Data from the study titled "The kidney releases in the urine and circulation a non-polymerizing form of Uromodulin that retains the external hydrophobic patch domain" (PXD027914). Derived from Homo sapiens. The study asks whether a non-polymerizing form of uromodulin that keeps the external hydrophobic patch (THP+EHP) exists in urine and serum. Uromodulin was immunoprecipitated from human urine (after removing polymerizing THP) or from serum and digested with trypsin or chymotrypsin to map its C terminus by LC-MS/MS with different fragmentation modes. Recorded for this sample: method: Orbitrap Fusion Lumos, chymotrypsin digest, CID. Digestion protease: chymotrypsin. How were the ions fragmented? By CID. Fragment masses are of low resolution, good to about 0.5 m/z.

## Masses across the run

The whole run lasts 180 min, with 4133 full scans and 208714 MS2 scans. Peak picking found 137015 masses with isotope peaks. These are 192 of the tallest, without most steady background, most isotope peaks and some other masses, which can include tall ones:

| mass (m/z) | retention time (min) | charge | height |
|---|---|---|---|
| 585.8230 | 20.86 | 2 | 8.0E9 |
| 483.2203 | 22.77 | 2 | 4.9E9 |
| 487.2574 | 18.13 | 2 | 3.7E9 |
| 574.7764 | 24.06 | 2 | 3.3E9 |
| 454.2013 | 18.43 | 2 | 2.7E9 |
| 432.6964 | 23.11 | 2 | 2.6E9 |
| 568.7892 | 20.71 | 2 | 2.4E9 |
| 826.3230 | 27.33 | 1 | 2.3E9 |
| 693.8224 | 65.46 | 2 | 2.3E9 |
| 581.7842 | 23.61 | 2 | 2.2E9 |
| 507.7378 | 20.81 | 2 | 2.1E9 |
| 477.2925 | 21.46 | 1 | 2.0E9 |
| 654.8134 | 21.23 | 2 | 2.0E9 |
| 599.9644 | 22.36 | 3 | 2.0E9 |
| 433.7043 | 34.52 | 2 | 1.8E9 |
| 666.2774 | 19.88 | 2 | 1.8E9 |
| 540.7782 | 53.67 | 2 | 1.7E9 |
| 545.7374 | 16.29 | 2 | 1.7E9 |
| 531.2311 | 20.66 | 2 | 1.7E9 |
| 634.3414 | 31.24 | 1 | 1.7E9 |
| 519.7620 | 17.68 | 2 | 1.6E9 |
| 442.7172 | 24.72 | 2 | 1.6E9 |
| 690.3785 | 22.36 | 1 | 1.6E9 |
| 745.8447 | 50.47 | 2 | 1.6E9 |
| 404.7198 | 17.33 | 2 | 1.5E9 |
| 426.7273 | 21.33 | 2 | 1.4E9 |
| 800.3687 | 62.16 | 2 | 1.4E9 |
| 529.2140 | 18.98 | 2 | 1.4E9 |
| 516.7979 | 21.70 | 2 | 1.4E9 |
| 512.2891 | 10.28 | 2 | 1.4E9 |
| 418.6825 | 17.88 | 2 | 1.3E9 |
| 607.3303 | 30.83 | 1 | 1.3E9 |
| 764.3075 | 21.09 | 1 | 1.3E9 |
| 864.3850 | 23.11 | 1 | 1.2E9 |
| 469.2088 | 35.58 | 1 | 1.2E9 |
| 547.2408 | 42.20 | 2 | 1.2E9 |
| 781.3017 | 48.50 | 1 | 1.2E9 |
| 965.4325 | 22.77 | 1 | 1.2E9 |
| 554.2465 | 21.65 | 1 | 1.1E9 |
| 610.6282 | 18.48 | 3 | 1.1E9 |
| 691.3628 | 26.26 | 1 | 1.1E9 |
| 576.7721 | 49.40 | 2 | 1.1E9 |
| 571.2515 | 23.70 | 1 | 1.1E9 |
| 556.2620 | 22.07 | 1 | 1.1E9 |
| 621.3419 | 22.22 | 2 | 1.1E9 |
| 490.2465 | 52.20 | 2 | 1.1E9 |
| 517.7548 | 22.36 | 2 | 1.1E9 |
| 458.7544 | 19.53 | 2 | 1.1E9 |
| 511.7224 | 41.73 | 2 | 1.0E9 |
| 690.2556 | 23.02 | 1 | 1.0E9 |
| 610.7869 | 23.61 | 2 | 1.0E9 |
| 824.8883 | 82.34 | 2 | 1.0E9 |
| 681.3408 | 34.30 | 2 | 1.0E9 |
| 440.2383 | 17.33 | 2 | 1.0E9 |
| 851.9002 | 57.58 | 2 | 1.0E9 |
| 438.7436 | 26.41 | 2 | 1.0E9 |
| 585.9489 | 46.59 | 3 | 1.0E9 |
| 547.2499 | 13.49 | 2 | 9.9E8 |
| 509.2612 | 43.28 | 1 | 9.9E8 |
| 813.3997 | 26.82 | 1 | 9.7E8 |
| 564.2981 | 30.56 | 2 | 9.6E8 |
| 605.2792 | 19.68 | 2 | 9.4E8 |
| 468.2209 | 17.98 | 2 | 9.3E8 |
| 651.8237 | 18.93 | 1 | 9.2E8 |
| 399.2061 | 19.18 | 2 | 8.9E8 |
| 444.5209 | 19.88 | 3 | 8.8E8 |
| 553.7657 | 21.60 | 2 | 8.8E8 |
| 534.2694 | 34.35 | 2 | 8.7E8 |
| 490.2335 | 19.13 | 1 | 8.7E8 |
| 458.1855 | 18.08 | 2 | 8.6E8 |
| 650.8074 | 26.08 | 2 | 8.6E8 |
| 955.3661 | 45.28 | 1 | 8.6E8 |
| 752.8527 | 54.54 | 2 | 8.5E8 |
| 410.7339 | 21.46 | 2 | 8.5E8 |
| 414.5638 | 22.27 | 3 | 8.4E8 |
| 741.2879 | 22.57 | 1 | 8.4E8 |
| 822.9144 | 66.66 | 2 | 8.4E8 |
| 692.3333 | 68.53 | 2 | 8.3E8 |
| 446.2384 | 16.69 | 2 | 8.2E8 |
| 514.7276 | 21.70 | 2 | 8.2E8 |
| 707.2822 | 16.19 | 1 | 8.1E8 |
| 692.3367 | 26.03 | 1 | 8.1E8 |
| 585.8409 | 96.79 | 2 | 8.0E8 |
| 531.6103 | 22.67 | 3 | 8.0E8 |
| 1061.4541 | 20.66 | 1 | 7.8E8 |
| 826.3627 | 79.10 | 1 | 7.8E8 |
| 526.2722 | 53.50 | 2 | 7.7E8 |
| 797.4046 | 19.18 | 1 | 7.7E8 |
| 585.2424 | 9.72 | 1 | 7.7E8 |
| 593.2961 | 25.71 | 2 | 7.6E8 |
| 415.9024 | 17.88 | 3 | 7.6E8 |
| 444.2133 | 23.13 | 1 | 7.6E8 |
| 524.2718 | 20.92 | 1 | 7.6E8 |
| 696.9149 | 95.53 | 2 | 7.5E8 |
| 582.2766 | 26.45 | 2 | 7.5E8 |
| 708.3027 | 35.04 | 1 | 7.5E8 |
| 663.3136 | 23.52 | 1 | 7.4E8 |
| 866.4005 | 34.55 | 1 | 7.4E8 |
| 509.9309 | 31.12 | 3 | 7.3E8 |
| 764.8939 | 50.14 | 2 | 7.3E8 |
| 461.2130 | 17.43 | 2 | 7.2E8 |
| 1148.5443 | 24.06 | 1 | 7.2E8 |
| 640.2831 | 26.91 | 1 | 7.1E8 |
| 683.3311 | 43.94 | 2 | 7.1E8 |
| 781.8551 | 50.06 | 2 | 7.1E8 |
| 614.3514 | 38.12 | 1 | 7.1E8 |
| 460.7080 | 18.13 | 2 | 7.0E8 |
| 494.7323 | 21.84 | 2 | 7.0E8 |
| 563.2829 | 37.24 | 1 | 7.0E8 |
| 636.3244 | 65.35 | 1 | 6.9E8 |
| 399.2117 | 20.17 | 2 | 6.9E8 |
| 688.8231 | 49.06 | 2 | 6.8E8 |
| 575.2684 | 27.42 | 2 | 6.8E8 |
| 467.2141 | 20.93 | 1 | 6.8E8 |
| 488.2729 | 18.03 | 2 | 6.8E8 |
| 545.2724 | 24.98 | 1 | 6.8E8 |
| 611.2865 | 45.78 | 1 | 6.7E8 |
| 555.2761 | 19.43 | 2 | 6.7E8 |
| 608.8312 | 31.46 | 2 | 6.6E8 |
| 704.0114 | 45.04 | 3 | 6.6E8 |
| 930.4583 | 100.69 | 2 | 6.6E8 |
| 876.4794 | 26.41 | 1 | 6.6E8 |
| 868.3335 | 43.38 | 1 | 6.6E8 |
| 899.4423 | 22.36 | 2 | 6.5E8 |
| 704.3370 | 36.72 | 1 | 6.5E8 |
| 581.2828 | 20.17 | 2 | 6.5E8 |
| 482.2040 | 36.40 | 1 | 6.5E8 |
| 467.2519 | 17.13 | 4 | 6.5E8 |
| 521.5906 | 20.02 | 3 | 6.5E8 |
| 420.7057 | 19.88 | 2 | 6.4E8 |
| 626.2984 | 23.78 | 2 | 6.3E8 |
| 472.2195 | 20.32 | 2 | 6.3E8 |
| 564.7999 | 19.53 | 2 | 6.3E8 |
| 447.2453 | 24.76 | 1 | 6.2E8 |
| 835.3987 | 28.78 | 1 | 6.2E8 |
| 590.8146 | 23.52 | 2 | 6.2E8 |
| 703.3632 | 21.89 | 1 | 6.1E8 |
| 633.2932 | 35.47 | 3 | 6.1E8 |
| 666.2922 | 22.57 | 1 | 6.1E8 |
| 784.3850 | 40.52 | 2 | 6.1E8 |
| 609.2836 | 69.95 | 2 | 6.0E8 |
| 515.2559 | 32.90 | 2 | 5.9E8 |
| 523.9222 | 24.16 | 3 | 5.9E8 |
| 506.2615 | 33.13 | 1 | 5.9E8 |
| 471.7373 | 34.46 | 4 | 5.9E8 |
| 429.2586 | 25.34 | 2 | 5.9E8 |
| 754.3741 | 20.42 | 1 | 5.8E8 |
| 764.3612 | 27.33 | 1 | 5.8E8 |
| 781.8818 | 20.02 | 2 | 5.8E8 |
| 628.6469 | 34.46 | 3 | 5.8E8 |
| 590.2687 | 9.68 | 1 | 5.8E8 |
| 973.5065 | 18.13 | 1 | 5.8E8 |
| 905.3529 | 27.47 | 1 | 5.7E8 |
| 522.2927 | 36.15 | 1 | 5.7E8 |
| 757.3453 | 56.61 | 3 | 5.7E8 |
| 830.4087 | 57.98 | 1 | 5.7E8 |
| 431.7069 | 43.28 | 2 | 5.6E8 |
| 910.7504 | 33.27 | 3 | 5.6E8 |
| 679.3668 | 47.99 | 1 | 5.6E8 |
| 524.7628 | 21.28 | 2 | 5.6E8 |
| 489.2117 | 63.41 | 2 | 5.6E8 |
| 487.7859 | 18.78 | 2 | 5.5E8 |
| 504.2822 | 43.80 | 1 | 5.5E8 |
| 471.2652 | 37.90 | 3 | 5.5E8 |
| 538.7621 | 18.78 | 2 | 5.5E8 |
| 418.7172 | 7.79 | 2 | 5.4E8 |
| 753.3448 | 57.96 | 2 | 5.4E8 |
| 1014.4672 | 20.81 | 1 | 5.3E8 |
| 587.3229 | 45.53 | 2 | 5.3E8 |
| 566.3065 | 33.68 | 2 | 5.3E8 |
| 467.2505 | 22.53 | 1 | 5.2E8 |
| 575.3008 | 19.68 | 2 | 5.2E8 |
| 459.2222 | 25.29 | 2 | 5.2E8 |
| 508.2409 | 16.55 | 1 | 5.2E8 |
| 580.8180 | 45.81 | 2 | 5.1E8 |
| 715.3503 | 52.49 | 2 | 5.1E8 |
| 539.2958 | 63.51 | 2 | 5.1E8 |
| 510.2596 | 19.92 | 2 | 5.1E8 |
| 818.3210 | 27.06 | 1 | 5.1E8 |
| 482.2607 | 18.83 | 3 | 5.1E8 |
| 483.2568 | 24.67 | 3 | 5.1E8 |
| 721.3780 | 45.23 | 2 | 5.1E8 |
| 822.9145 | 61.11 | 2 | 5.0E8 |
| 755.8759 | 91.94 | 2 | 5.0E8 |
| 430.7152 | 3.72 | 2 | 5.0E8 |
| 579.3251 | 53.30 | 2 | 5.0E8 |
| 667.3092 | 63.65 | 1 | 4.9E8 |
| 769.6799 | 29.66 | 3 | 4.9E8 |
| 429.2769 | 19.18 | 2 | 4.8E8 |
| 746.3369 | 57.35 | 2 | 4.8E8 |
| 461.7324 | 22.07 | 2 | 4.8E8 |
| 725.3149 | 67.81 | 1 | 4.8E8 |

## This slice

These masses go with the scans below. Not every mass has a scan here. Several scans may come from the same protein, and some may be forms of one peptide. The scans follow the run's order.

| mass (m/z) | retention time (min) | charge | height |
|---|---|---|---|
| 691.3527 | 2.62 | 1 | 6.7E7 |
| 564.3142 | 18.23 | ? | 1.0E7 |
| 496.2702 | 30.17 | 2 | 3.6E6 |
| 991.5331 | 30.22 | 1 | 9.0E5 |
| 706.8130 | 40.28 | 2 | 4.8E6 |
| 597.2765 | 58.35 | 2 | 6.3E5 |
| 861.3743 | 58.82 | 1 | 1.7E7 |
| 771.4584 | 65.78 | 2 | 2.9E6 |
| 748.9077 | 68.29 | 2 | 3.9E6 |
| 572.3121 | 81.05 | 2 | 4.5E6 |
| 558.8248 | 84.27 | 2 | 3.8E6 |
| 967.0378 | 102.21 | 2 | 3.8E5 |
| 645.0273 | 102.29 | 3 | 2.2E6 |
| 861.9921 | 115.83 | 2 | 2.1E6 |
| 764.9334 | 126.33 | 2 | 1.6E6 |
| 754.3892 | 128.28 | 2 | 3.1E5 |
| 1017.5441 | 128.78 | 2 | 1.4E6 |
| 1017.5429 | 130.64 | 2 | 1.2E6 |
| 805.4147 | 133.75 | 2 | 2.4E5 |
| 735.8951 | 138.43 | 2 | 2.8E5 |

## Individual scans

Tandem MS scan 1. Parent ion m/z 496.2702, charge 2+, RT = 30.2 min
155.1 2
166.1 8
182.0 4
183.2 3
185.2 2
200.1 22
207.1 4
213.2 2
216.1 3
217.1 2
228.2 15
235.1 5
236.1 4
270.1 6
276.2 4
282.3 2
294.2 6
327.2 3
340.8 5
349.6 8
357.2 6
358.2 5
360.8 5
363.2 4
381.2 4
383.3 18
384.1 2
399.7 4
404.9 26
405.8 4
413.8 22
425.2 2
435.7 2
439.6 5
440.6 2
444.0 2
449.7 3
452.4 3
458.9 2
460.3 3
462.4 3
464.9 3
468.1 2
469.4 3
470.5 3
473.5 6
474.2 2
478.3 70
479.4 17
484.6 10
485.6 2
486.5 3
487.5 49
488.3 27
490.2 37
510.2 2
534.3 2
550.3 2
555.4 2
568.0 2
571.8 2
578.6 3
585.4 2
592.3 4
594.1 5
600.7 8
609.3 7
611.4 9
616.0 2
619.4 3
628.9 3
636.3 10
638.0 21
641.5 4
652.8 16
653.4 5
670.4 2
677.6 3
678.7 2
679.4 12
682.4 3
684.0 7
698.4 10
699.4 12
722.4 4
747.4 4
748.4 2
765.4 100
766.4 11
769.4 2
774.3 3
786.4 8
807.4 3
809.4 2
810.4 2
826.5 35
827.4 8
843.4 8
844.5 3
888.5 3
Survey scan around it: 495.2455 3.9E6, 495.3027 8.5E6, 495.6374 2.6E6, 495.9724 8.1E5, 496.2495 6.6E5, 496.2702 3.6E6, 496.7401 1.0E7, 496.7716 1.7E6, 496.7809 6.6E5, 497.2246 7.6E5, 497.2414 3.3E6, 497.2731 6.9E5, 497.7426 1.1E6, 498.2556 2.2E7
Annotated peaks:
y1	166.1
b2	270.1
y2-H2O	276.2
y2	294.2
y3-H2O	363.2
y3	381.2
b3	383.3
b3+i	384.1
b8²⁺	413.8
y4-NH3	478.3
precursor-H2O²⁺	487.5
y6	609.3
b6	611.4
b7	698.4
y7	722.4
b8	826.5
b8+i	827.4
Rank 1: RIIGGNSQF (confidence 0.99)
Source protein: Protocadherin Fat 4 (FAT4, Q6V0I7)

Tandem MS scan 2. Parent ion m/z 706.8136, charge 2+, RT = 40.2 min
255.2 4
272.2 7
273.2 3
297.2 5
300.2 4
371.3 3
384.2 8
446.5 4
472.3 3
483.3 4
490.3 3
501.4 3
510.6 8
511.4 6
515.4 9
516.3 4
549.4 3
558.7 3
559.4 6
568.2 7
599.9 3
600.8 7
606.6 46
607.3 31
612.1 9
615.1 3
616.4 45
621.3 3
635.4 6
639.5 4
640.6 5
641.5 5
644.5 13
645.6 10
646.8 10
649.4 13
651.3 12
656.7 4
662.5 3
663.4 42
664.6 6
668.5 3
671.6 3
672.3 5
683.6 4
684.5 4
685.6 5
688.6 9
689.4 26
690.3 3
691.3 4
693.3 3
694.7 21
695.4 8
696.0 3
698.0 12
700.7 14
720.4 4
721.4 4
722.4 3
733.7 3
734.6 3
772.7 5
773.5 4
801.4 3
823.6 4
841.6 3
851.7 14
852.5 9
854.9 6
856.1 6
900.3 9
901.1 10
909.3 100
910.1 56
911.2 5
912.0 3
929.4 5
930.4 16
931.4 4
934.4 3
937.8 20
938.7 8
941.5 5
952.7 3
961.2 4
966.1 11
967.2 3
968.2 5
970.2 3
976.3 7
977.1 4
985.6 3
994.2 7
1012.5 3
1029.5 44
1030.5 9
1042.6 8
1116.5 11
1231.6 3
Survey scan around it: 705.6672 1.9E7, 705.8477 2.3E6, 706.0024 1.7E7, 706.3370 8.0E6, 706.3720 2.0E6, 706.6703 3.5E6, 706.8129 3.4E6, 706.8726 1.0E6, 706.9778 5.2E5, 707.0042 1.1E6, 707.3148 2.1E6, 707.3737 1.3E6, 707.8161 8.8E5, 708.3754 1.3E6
Annotated peaks:
y2	297.2
y3	384.2
y4	483.3
b9²⁺	515.4
y5	612.1
b11²⁺	616.4
b6	672.3
precursor-H2O²⁺	698.0
b7	801.4
b8	930.4
b8+i	931.4
b9	1029.5
b9+i	1030.5
b10	1116.5
b11	1231.6
Rank 1: TGELDREEVSN(deam)Y (confidence 0.99)
Source protein: Protocadherin Fat 4 (FAT4, Q6V0I7)

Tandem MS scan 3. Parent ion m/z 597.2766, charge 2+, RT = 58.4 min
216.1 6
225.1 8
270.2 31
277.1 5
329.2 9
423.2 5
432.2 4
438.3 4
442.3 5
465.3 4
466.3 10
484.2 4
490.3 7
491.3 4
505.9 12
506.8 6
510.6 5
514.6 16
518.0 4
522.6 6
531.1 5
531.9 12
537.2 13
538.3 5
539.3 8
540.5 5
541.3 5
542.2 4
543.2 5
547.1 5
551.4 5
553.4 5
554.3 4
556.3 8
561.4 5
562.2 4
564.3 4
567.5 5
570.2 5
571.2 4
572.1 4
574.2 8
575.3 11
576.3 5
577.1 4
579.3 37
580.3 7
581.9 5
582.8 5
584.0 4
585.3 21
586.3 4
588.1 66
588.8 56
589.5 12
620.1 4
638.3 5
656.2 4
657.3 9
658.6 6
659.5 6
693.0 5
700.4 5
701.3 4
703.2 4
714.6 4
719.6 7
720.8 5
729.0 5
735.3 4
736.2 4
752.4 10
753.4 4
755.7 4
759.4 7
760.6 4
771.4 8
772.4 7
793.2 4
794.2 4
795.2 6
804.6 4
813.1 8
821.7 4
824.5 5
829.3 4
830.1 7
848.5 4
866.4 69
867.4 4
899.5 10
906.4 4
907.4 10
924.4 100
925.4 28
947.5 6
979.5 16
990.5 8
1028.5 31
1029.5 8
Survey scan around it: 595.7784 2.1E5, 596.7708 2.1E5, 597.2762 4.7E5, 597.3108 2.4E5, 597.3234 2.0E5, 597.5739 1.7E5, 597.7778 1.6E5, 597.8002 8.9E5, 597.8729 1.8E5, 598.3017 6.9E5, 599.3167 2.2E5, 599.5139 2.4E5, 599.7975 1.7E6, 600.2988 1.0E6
Annotated peaks:
b3	270.2
y2-H2O	277.1
y3	423.2
b5	442.3
y4	537.2
b6-NH3	539.3
b6	556.3
precursor-H2O²⁺	588.1
y5	638.3
b7	657.3
y6-NH3	735.3
y6	752.4
b8	771.4
b9	899.5
y8-H2O	906.4
y8-NH3	907.4
y8	924.4
y8+i	925.4
b10	1028.5
b10+i	1029.5
Rank 1: GIVN(deam)GNTNQEF (confidence 0.95)
Source protein: Protocadherin Fat 4 (FAT4, Q6V0I7)

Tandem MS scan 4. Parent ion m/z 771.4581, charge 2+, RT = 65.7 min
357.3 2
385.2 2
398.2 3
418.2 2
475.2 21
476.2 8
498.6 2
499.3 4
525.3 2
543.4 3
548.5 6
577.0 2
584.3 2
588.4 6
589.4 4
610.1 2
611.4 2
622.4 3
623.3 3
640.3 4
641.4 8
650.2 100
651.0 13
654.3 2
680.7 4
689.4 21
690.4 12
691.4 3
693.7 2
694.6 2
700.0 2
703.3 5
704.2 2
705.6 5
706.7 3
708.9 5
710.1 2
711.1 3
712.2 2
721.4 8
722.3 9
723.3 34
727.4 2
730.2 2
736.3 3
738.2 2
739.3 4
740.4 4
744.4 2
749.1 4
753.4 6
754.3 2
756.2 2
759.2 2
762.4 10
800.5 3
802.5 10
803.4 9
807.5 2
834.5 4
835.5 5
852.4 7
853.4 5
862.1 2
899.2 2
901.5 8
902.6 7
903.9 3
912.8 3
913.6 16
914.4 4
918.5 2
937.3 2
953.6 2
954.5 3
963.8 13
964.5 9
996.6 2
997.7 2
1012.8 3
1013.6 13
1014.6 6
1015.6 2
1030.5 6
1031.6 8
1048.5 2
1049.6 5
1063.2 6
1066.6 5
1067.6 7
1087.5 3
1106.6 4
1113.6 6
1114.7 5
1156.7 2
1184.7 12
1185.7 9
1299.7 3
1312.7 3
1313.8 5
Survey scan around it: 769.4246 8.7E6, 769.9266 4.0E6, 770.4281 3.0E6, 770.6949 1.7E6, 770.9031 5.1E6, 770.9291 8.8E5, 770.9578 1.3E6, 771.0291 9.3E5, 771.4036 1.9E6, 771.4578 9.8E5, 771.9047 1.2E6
Annotated peaks:
a5	543.4
y6-NH3	611.4
b8	800.5
b9	913.6
b9+i	914.4
b10-H2O	996.6
b11	1113.6
b11+i	1114.7
b12	1184.7
b12+i	1185.7
b13	1312.7
Rank 1: RIDSVTGAITVAKPL at M+1 (confidence 0.99)
Source protein: Protocadherin Fat 4 (FAT4, Q6V0I7)

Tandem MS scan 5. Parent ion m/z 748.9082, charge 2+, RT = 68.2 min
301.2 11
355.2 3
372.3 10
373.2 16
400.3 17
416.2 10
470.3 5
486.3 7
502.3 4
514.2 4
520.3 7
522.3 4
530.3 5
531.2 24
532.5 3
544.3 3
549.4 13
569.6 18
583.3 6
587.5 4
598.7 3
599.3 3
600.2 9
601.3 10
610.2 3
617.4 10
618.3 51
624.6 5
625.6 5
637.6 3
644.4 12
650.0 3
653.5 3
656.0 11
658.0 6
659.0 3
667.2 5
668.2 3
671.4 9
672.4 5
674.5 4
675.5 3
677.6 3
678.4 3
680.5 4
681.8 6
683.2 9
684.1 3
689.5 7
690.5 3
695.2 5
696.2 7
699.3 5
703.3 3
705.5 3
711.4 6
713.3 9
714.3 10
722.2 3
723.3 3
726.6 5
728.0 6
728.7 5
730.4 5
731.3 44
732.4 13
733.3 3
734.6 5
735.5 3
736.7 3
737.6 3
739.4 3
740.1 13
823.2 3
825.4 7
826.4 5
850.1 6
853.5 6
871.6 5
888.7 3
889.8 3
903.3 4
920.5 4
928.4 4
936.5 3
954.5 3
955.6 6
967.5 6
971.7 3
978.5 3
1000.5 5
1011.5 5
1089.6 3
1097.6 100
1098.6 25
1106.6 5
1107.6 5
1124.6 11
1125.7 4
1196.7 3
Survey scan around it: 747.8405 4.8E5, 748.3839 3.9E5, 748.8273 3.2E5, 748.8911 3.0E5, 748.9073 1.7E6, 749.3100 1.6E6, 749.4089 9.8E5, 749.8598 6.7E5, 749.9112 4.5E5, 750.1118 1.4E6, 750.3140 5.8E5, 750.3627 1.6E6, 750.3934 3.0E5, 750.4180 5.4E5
Annotated peaks:
b3	301.2
y3-H2O	355.2
a4	372.3
y3	373.2
b4	400.3
y4	486.3
y10²⁺	549.4
y5	587.5
y6	644.4
y12²⁺	656.0
b7-NH3	723.3
precursor-H2O²⁺	740.1
y8	871.6
y9	1000.5
b10	1011.5
y10	1097.6
y10+i	1098.6
b11-H2O	1106.6
b11	1124.6
b11+i	1125.7
y11	1196.7
Rank 1: SVNVPENLGTLPRT (confidence 0.99)
Source protein: Protocadherin Fat 4 (FAT4, Q6V0I7)

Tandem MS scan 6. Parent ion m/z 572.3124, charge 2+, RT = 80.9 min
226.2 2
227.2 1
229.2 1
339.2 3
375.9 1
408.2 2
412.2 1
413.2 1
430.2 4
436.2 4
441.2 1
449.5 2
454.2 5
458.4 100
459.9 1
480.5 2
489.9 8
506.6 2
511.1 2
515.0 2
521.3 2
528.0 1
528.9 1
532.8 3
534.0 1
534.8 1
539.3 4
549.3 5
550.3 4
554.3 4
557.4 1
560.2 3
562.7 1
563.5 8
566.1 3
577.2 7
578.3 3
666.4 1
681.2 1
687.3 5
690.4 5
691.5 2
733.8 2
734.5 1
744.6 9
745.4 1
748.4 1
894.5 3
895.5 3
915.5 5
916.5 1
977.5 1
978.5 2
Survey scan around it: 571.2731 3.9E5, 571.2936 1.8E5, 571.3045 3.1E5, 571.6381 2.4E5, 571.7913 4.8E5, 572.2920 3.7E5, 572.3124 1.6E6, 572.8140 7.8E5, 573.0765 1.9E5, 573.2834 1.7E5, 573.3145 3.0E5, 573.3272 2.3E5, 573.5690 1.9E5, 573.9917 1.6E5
Annotated peaks:
b4-H2O	436.2
b4	454.2
y8²⁺	458.4
a5	539.3
b5-H2O	549.3
y5-NH3	560.2
precursor-H2O²⁺	563.5
y5	577.2
y5+i	578.3
y6	690.4
y6+i	691.5
y8	915.5
y8+i	916.5
b9	978.5
Rank 1: DLPQIPASRF (confidence 0.99)
Source protein: Protocadherin Fat 4 (FAT4, Q6V0I7)

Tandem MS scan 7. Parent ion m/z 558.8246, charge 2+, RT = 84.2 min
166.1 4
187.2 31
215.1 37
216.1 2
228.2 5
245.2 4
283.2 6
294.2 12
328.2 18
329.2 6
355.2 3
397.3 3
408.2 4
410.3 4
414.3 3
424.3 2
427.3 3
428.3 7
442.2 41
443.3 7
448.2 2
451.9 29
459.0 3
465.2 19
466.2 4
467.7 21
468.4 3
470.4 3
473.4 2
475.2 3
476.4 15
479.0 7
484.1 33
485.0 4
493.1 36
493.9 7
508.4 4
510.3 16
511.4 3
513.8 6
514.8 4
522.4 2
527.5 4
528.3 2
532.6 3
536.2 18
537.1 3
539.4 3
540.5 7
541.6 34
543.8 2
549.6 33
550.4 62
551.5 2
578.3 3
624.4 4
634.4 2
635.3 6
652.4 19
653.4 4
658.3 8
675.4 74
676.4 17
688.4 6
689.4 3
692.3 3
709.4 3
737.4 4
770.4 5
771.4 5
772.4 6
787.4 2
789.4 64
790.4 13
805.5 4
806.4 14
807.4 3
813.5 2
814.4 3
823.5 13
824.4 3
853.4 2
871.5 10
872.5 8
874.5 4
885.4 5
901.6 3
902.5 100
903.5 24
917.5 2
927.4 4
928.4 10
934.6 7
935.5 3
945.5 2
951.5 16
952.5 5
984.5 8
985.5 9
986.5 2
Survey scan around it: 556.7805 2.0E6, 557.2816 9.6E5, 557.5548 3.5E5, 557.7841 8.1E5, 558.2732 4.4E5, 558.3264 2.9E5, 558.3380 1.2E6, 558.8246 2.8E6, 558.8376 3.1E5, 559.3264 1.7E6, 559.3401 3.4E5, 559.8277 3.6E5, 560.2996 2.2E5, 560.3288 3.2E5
Annotated peaks:
y1	166.1
a2	187.2
b2	215.1
y2	294.2
b3	328.2
y3	408.2
a4	414.3
b4-H2O	424.3
b4	442.2
b4+i	443.3
y4-NH3	448.2
y8²⁺	451.9
y4	465.2
y4+i	466.2
b9²⁺	476.4
b5-NH3	522.4
b5	539.4
precursor-H2O²⁺	549.6
y5	578.3
b6-H2O	634.4
b6-NH3	635.3
b6	652.4
b6+i	653.4
y6-NH3	658.3
y6	675.4
y6+i	676.4
b7	709.4
y7-NH3	772.4
y7	789.4
y7+i	790.4
b8-H2O	805.5
b8-NH3	806.4
b8-NH3+i	807.4
b8	823.5
b8+i	824.4
y8	902.5
y8+i	903.5
b9-NH3	934.6
b9-NH3+i	935.5
b9	951.5
b9+i	952.5
Rank 1: TLLNPLGNKF (confidence 0.99)
Source protein: Protocadherin Fat 4 (FAT4, Q6V0I7)

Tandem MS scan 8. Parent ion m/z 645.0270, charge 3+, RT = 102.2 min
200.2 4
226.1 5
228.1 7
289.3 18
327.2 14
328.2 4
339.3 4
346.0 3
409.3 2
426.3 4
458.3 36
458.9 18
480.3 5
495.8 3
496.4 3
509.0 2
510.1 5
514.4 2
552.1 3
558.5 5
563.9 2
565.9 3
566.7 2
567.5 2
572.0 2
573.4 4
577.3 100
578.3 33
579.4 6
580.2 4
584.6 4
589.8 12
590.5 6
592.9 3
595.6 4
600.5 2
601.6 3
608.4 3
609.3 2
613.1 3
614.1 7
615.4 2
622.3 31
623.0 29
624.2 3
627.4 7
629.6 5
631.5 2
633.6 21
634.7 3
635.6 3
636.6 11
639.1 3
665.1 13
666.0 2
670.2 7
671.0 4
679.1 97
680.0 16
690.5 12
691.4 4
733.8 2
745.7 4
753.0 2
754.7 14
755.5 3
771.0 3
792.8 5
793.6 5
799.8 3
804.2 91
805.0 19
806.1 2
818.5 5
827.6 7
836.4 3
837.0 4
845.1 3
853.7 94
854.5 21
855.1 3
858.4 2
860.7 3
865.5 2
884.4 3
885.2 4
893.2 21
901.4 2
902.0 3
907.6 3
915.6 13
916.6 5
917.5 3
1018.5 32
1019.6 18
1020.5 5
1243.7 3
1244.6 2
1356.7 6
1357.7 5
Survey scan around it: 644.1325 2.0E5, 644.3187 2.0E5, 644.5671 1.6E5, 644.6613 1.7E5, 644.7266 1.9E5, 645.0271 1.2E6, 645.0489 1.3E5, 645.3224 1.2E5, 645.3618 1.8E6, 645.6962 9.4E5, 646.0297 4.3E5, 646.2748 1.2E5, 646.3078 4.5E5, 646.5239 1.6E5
Against scan 6, this peptide measures about 789.45 Da heavier. The peaks in common include scan 6's y5, y6, y8 and y8²⁺. Moved by the same mass: that scan's b4 to 1243.7 (b11 here).
Annotated peaks:
a2	200.2
b2	228.1
y5²⁺	289.3
b3	327.2
b4	426.3
y8²⁺	458.3
y4	480.3
y5	577.3
y5+i	578.3
b11²⁺	622.3
b12²⁺	679.1
y6	690.5
y6+i	691.4
y13²⁺	754.7
y14²⁺	804.2
y7	818.5
y15²⁺	853.7
y8	915.6
y8+i	916.6
b9	1018.5
b9+i	1019.6
b11	1243.7
b11+i	1244.6
b12	1356.7
b12+i	1357.7
Rank 1: NLVVQVHDLPQIPASRF (confidence 0.99)
Source protein: Protocadherin Fat 4 (FAT4, Q6V0I7)

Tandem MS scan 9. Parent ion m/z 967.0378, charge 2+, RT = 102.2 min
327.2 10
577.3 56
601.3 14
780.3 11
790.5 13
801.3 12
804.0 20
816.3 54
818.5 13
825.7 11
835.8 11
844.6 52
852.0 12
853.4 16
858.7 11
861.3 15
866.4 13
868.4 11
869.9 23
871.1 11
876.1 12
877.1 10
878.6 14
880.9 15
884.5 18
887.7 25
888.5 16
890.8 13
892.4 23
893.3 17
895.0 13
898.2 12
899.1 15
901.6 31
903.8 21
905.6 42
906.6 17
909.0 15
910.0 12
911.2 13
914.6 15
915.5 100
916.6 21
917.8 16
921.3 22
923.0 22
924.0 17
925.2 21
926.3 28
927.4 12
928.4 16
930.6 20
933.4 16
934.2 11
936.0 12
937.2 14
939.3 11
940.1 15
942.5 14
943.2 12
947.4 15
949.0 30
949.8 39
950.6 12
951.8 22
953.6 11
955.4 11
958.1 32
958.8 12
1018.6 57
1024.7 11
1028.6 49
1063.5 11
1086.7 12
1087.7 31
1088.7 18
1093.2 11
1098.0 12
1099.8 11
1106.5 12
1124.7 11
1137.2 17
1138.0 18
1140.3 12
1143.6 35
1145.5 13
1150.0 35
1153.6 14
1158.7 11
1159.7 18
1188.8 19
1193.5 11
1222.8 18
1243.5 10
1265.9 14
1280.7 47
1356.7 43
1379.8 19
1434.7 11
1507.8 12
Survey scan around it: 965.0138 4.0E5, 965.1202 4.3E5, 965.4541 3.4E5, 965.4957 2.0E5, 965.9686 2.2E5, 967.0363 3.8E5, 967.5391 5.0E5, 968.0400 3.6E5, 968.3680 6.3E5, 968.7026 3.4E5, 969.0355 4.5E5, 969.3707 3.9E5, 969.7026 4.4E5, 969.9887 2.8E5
Same neutral mass as scan 8, in a different charge state and at about the same time. Recurring here: that scan's b3, b9, b12, y5, y7, y8 and y14²⁺.
Annotated peaks:
b3	327.2
y5	577.3
b7	790.5
y14²⁺	804.0
y7	818.5
b8	905.6
b8+i	906.6
y8	915.5
y8+i	916.6
precursor-H2O²⁺	958.1
b9	1018.6
y9	1028.6
y10	1143.6
y11	1280.7
b12	1356.7
y12	1379.8
y13	1507.8
Rank 1: NLVVQVHDLPQIPASRF (confidence 0.99)
Source protein: Protocadherin Fat 4 (FAT4, Q6V0I7)

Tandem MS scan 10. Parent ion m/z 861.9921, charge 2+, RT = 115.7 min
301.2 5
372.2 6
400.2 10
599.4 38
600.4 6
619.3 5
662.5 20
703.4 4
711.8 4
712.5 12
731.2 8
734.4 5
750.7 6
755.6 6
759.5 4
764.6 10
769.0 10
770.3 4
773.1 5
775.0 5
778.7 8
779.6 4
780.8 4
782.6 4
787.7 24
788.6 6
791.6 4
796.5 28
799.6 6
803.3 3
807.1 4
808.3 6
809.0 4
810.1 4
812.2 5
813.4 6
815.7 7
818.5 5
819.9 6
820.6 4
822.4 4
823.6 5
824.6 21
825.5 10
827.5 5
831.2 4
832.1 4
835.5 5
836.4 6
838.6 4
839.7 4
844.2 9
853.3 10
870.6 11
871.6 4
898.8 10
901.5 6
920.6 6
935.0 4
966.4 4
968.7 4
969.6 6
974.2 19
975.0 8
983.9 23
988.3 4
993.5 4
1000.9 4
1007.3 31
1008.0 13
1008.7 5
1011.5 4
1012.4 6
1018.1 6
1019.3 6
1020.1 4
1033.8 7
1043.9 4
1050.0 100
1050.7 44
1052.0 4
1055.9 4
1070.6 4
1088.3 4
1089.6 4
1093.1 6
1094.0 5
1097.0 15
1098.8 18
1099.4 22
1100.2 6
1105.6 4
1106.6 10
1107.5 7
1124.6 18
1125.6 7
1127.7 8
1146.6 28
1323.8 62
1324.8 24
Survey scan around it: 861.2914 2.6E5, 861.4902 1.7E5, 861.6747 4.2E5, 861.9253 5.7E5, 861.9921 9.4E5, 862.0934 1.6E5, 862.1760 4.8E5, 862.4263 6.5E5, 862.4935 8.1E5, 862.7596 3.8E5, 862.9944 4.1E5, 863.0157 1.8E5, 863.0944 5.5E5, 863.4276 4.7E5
Compared with scan 5, this peptide measures about 226.17 Da heavier. The peaks in common include scan 5's b3, b4, b10 and b11. Moved by the same mass, divided by the ion's charge: scan 5's y3 to 599.4 (y5 here), y4 to 712.5 (y6 here), y6 to 870.6 (y8 here), y10 to 1323.8 (y12 here), y10²⁺ to 662.5 (y12²⁺ here).
Annotated peaks:
b3	301.2
a4	372.2
b4	400.2
y5	599.4
y5+i	600.4
y12²⁺	662.5
y6	712.5
y14²⁺	769.0
y7-NH3 or b15²⁺	796.5
b8-H2O	835.5
b8-NH3	836.4
precursor-H2O²⁺	853.3
y8	870.6
y8+i	871.6
b10-H2O	993.5
b10	1011.5
b11-H2O	1106.6
b11	1124.6
b11+i	1125.6
y12	1323.8
y12+i	1324.8
Rank 1: SVNVPENLGTLPRTIL (confidence 0.99)
Source protein: Protocadherin Fat 4 (FAT4, Q6V0I7)

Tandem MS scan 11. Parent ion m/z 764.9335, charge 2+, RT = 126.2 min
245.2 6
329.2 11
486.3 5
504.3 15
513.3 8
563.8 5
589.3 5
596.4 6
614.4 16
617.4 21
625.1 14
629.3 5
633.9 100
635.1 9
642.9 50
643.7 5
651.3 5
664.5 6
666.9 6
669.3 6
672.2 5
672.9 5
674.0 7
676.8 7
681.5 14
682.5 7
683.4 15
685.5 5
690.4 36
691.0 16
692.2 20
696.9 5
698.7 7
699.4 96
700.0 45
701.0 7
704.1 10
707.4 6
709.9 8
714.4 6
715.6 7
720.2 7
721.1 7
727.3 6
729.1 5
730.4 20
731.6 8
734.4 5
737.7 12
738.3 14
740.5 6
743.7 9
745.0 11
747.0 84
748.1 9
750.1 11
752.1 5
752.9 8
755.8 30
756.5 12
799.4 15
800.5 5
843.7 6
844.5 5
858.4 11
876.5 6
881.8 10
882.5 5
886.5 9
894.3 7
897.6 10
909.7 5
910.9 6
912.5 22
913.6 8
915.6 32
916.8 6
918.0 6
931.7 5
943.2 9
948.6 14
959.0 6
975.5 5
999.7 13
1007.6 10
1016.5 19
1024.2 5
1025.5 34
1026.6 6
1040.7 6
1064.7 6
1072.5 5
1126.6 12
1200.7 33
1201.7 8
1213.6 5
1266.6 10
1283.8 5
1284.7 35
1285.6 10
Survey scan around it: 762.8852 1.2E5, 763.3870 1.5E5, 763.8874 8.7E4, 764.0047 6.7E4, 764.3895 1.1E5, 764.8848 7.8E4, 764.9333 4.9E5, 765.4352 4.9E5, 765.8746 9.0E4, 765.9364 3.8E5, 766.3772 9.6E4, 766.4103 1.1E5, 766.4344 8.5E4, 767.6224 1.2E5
Annotated peaks:
y2	245.2
b3	329.2
y5-H2O	486.3
y5	504.3
b5	513.3
b6-H2O	596.4
b6	614.4
y6	617.4
y7	730.4
precursor-H2O²⁺	755.8
b8	799.4
b8+i	800.5
y8	858.4
b9	912.5
b9+i	913.6
y9	915.6
y9+i	916.8
b10-H2O	1007.6
y10	1016.5
b10	1025.5
b10+i	1026.6
b11	1126.6
y12	1200.7
y12+i	1201.7
b12	1213.6
b13-H2O	1266.6
b13	1284.7
b13+i	1285.6
Rank 1: TINPSTGQIITSALL (confidence 0.99)
Source protein: Protocadherin Fat 4 (FAT4, Q6V0I7)

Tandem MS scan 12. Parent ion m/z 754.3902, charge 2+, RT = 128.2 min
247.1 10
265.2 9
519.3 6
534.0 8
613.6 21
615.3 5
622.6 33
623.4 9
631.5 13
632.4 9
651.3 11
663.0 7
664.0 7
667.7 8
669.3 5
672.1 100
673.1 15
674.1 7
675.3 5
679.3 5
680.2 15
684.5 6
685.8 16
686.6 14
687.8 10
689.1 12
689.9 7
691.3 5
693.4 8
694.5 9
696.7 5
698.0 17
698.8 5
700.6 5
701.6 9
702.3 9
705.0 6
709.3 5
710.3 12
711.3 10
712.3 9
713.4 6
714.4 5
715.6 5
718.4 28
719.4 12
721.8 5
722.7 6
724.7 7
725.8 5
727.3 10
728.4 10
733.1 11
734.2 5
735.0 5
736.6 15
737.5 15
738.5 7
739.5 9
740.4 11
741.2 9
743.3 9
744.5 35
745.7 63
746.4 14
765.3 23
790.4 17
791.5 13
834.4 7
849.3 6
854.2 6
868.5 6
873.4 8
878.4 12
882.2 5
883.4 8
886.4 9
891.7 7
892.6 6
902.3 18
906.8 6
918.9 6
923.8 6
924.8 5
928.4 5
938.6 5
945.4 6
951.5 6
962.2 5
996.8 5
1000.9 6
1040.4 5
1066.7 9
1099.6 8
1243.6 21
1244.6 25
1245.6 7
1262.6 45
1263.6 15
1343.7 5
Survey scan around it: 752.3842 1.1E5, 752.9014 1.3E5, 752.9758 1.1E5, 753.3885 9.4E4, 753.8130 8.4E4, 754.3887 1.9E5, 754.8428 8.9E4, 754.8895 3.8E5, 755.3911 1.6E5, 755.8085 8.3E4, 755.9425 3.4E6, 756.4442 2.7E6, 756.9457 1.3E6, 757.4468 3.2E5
Annotated peaks:
y2-H2O	247.1
y2	265.2
y6	693.4
b6	718.4
b6+i	719.4
precursor-H2O²⁺	745.7
y7	790.4
y8-H2O	873.4
b8	928.4
b11	1243.6
Rank 1: YIPENTPIDTVVF (confidence 0.75)
Source protein: Protocadherin Fat 4 (FAT4, Q6V0I7), if the peptide is right

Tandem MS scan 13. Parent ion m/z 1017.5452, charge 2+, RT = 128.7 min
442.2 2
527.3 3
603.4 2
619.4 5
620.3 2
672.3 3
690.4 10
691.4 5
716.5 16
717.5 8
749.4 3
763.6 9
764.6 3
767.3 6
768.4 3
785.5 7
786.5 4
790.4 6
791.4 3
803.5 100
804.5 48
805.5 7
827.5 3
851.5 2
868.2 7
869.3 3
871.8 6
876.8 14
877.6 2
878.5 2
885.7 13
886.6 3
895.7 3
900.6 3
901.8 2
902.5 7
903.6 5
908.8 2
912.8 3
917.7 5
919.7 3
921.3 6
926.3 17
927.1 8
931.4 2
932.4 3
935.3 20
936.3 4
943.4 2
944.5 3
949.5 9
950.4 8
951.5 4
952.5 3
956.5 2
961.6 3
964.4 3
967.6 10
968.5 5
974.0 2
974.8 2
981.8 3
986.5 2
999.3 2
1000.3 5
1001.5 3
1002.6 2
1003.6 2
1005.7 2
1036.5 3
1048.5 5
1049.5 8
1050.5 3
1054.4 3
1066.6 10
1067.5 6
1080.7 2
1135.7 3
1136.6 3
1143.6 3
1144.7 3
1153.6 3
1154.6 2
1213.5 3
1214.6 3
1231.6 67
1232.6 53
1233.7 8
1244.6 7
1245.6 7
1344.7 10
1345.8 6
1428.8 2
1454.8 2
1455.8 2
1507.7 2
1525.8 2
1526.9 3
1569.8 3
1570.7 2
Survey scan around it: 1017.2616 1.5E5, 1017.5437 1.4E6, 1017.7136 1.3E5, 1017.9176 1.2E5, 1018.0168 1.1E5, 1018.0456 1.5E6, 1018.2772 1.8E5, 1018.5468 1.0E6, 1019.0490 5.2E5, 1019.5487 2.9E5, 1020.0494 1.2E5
Annotated peaks:
b5	527.3
b6-H2O	672.3
b6	690.4
b6+i	691.4
b7-H2O	785.5
y7	790.4
y7+i	791.4
b7	803.5
b7+i	804.5
b16²⁺	885.7
b8	900.6
b8+i	901.8
b17²⁺	935.3
b10	1143.6
b10+i	1144.7
y11-NH3	1214.6
y11	1231.6
y11+i	1232.6
b11	1244.6
b11+i	1245.6
y12	1344.7
y12+i	1345.8
b13	1454.8
b13+i	1455.8
y13	1507.7
b14	1569.8
b14+i	1570.7
Rank 1: SPKLTYIPENTPIDTVVF (confidence 0.99)
Source protein: Protocadherin Fat 4 (FAT4, Q6V0I7)

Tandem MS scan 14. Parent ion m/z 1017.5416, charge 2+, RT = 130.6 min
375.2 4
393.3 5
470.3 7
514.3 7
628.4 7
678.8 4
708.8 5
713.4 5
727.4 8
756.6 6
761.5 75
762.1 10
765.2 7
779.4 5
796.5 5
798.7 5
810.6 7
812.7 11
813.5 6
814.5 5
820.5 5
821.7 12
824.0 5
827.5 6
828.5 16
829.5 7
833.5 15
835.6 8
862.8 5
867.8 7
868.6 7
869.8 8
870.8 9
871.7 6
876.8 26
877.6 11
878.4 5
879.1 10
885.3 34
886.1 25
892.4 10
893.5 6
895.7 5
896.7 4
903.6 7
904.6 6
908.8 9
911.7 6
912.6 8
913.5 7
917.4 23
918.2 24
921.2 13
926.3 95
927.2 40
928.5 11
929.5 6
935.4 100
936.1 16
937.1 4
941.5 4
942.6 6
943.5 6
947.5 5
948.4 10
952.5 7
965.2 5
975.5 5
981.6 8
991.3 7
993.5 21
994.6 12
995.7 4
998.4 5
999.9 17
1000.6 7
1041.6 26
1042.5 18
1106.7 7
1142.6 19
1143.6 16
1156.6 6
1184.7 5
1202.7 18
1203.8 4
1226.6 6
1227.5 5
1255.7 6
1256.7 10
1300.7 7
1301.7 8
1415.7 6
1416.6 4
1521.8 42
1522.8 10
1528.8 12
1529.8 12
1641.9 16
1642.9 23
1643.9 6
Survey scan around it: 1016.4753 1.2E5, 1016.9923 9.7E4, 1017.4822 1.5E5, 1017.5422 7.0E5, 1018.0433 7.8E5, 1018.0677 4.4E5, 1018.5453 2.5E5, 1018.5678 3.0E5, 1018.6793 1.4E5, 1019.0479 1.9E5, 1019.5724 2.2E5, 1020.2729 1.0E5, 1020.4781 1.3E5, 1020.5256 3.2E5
Annotated peaks:
y3-H2O	375.2
y3	393.3
b4	470.3
b6	713.4
b7-NH3	810.6
b15²⁺	821.7
b7	827.5
y7	835.6
y8	892.4
y8+i	893.5
b8	928.5
b8+i	929.5
b17²⁺	935.4
y9-H2O	975.5
y9	993.5
y9+i	994.6
b9	1041.6
b9+i	1042.5
y10	1106.7
b10	1142.6
b10+i	1143.6
b12	1300.7
b13	1415.7
b13+i	1416.6
b14	1528.8
b14+i	1529.8
b15	1641.9
Rank 1: KVEINENTLTGTDIIQVF (confidence 0.99)
Source protein: Protocadherin Fat 4 (FAT4, Q6V0I7)

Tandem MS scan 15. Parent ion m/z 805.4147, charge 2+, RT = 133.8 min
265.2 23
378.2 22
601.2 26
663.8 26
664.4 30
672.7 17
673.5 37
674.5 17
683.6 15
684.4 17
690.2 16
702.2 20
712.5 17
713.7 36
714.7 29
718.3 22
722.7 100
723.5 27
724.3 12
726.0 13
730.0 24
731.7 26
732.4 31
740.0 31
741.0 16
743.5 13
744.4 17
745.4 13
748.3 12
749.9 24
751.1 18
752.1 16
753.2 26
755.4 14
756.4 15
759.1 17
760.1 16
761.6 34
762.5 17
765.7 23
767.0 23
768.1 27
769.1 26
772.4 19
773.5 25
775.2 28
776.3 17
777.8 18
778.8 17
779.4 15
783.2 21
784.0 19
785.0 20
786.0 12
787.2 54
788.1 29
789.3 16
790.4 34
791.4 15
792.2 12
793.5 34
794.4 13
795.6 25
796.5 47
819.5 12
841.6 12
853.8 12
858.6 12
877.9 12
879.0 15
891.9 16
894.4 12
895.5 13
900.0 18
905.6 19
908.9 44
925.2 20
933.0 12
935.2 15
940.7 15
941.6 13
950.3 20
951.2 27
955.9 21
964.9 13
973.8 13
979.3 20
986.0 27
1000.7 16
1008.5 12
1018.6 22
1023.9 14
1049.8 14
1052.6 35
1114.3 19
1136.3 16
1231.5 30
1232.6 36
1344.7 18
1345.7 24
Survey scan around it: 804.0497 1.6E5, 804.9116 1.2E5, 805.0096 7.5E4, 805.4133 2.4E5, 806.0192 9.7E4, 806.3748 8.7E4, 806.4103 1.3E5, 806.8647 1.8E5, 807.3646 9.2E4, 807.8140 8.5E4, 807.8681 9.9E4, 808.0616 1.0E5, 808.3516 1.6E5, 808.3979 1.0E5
Annotated peaks: none made
Rank 1: no confident match

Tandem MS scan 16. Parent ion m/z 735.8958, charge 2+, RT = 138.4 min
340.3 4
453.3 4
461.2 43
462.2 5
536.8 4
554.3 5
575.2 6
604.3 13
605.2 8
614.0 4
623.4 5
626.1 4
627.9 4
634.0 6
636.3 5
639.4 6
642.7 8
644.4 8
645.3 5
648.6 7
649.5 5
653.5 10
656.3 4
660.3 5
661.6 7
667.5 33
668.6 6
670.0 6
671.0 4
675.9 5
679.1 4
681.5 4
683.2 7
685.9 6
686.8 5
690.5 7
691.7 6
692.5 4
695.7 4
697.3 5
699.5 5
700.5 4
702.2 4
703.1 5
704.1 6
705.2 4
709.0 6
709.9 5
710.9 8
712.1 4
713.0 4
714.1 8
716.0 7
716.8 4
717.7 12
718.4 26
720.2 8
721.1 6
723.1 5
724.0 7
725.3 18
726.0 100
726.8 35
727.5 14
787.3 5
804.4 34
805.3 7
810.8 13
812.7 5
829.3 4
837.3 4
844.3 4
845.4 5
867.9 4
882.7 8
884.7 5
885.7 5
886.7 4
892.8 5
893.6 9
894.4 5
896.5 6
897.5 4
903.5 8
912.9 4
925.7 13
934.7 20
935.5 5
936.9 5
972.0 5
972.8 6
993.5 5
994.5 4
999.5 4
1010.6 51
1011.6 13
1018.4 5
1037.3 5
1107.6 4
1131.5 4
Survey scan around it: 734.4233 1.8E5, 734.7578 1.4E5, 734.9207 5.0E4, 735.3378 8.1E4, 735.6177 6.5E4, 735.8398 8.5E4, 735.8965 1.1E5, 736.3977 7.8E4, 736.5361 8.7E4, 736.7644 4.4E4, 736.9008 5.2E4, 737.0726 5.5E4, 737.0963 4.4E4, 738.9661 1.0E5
Annotated peaks:
b3	340.3
b4	453.3
y4	461.2
y4+i	462.2
y5	575.2
b6	667.5
b6+i	668.6
y7	804.4
y7+i	805.3
b8	896.5
b8+i	897.5
y8	903.5
b9-NH3	993.5
b9-NH3+i	994.5
b9	1010.6
b9+i	1011.6
b10	1107.6
y10	1131.5
Rank 1: IILLDVNDNPPTF (confidence 0.99)
Source protein: Protocadherin Fat 4 (FAT4, Q6V0I7)

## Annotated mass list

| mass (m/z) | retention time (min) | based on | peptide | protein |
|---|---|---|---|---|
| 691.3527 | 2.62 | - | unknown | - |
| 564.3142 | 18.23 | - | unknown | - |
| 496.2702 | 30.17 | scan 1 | RIIGGNSQF | FAT4 |
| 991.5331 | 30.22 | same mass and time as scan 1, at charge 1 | RIIGGNSQF | FAT4 |
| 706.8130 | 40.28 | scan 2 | TGELDREEVSN(deam)Y | FAT4 |
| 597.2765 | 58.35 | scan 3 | GIVN(deam)GNTNQEF | FAT4 |
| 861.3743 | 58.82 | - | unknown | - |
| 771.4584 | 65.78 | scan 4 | RIDSVTGAITVAKPL at M+1 | FAT4 |
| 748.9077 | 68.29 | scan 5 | SVNVPENLGTLPRT | FAT4 |
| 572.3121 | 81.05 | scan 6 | DLPQIPASRF | FAT4 |
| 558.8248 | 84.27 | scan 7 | TLLNPLGNKF | FAT4 |
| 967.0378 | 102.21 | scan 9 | NLVVQVHDLPQIPASRF | FAT4 |
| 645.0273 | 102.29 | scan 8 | NLVVQVHDLPQIPASRF | FAT4 |
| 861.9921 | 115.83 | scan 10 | SVNVPENLGTLPRTIL | FAT4 |
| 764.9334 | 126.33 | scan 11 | TINPSTGQIITSALL | FAT4 |
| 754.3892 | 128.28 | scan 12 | YIPENTPIDTVVF (uncertain) | FAT4, if the peptide is right |
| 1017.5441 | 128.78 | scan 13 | SPKLTYIPENTPIDTVVF | FAT4 |
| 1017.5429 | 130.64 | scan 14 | KVEINENTLTGTDIIQVF | FAT4 |
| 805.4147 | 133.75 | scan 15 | unknown | - |
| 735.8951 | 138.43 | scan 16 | IILLDVNDNPPTF | FAT4 |

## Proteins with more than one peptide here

- Scans 1, 2, 3, 4, 5, 6, 7, 8, 9, 10, 11, 13, 14 and 16: 13 peptides of Protocadherin Fat 4 (FAT4, Q6V0I7). These scans cover residues 2015-2031, 2039-2051, 2053-2070, 2088-2097, 2109-2120, 2160-2177, 2192-2217, 2265-2280 and 2400-2423 of its 4981 residues. Scan 12 may belong here too.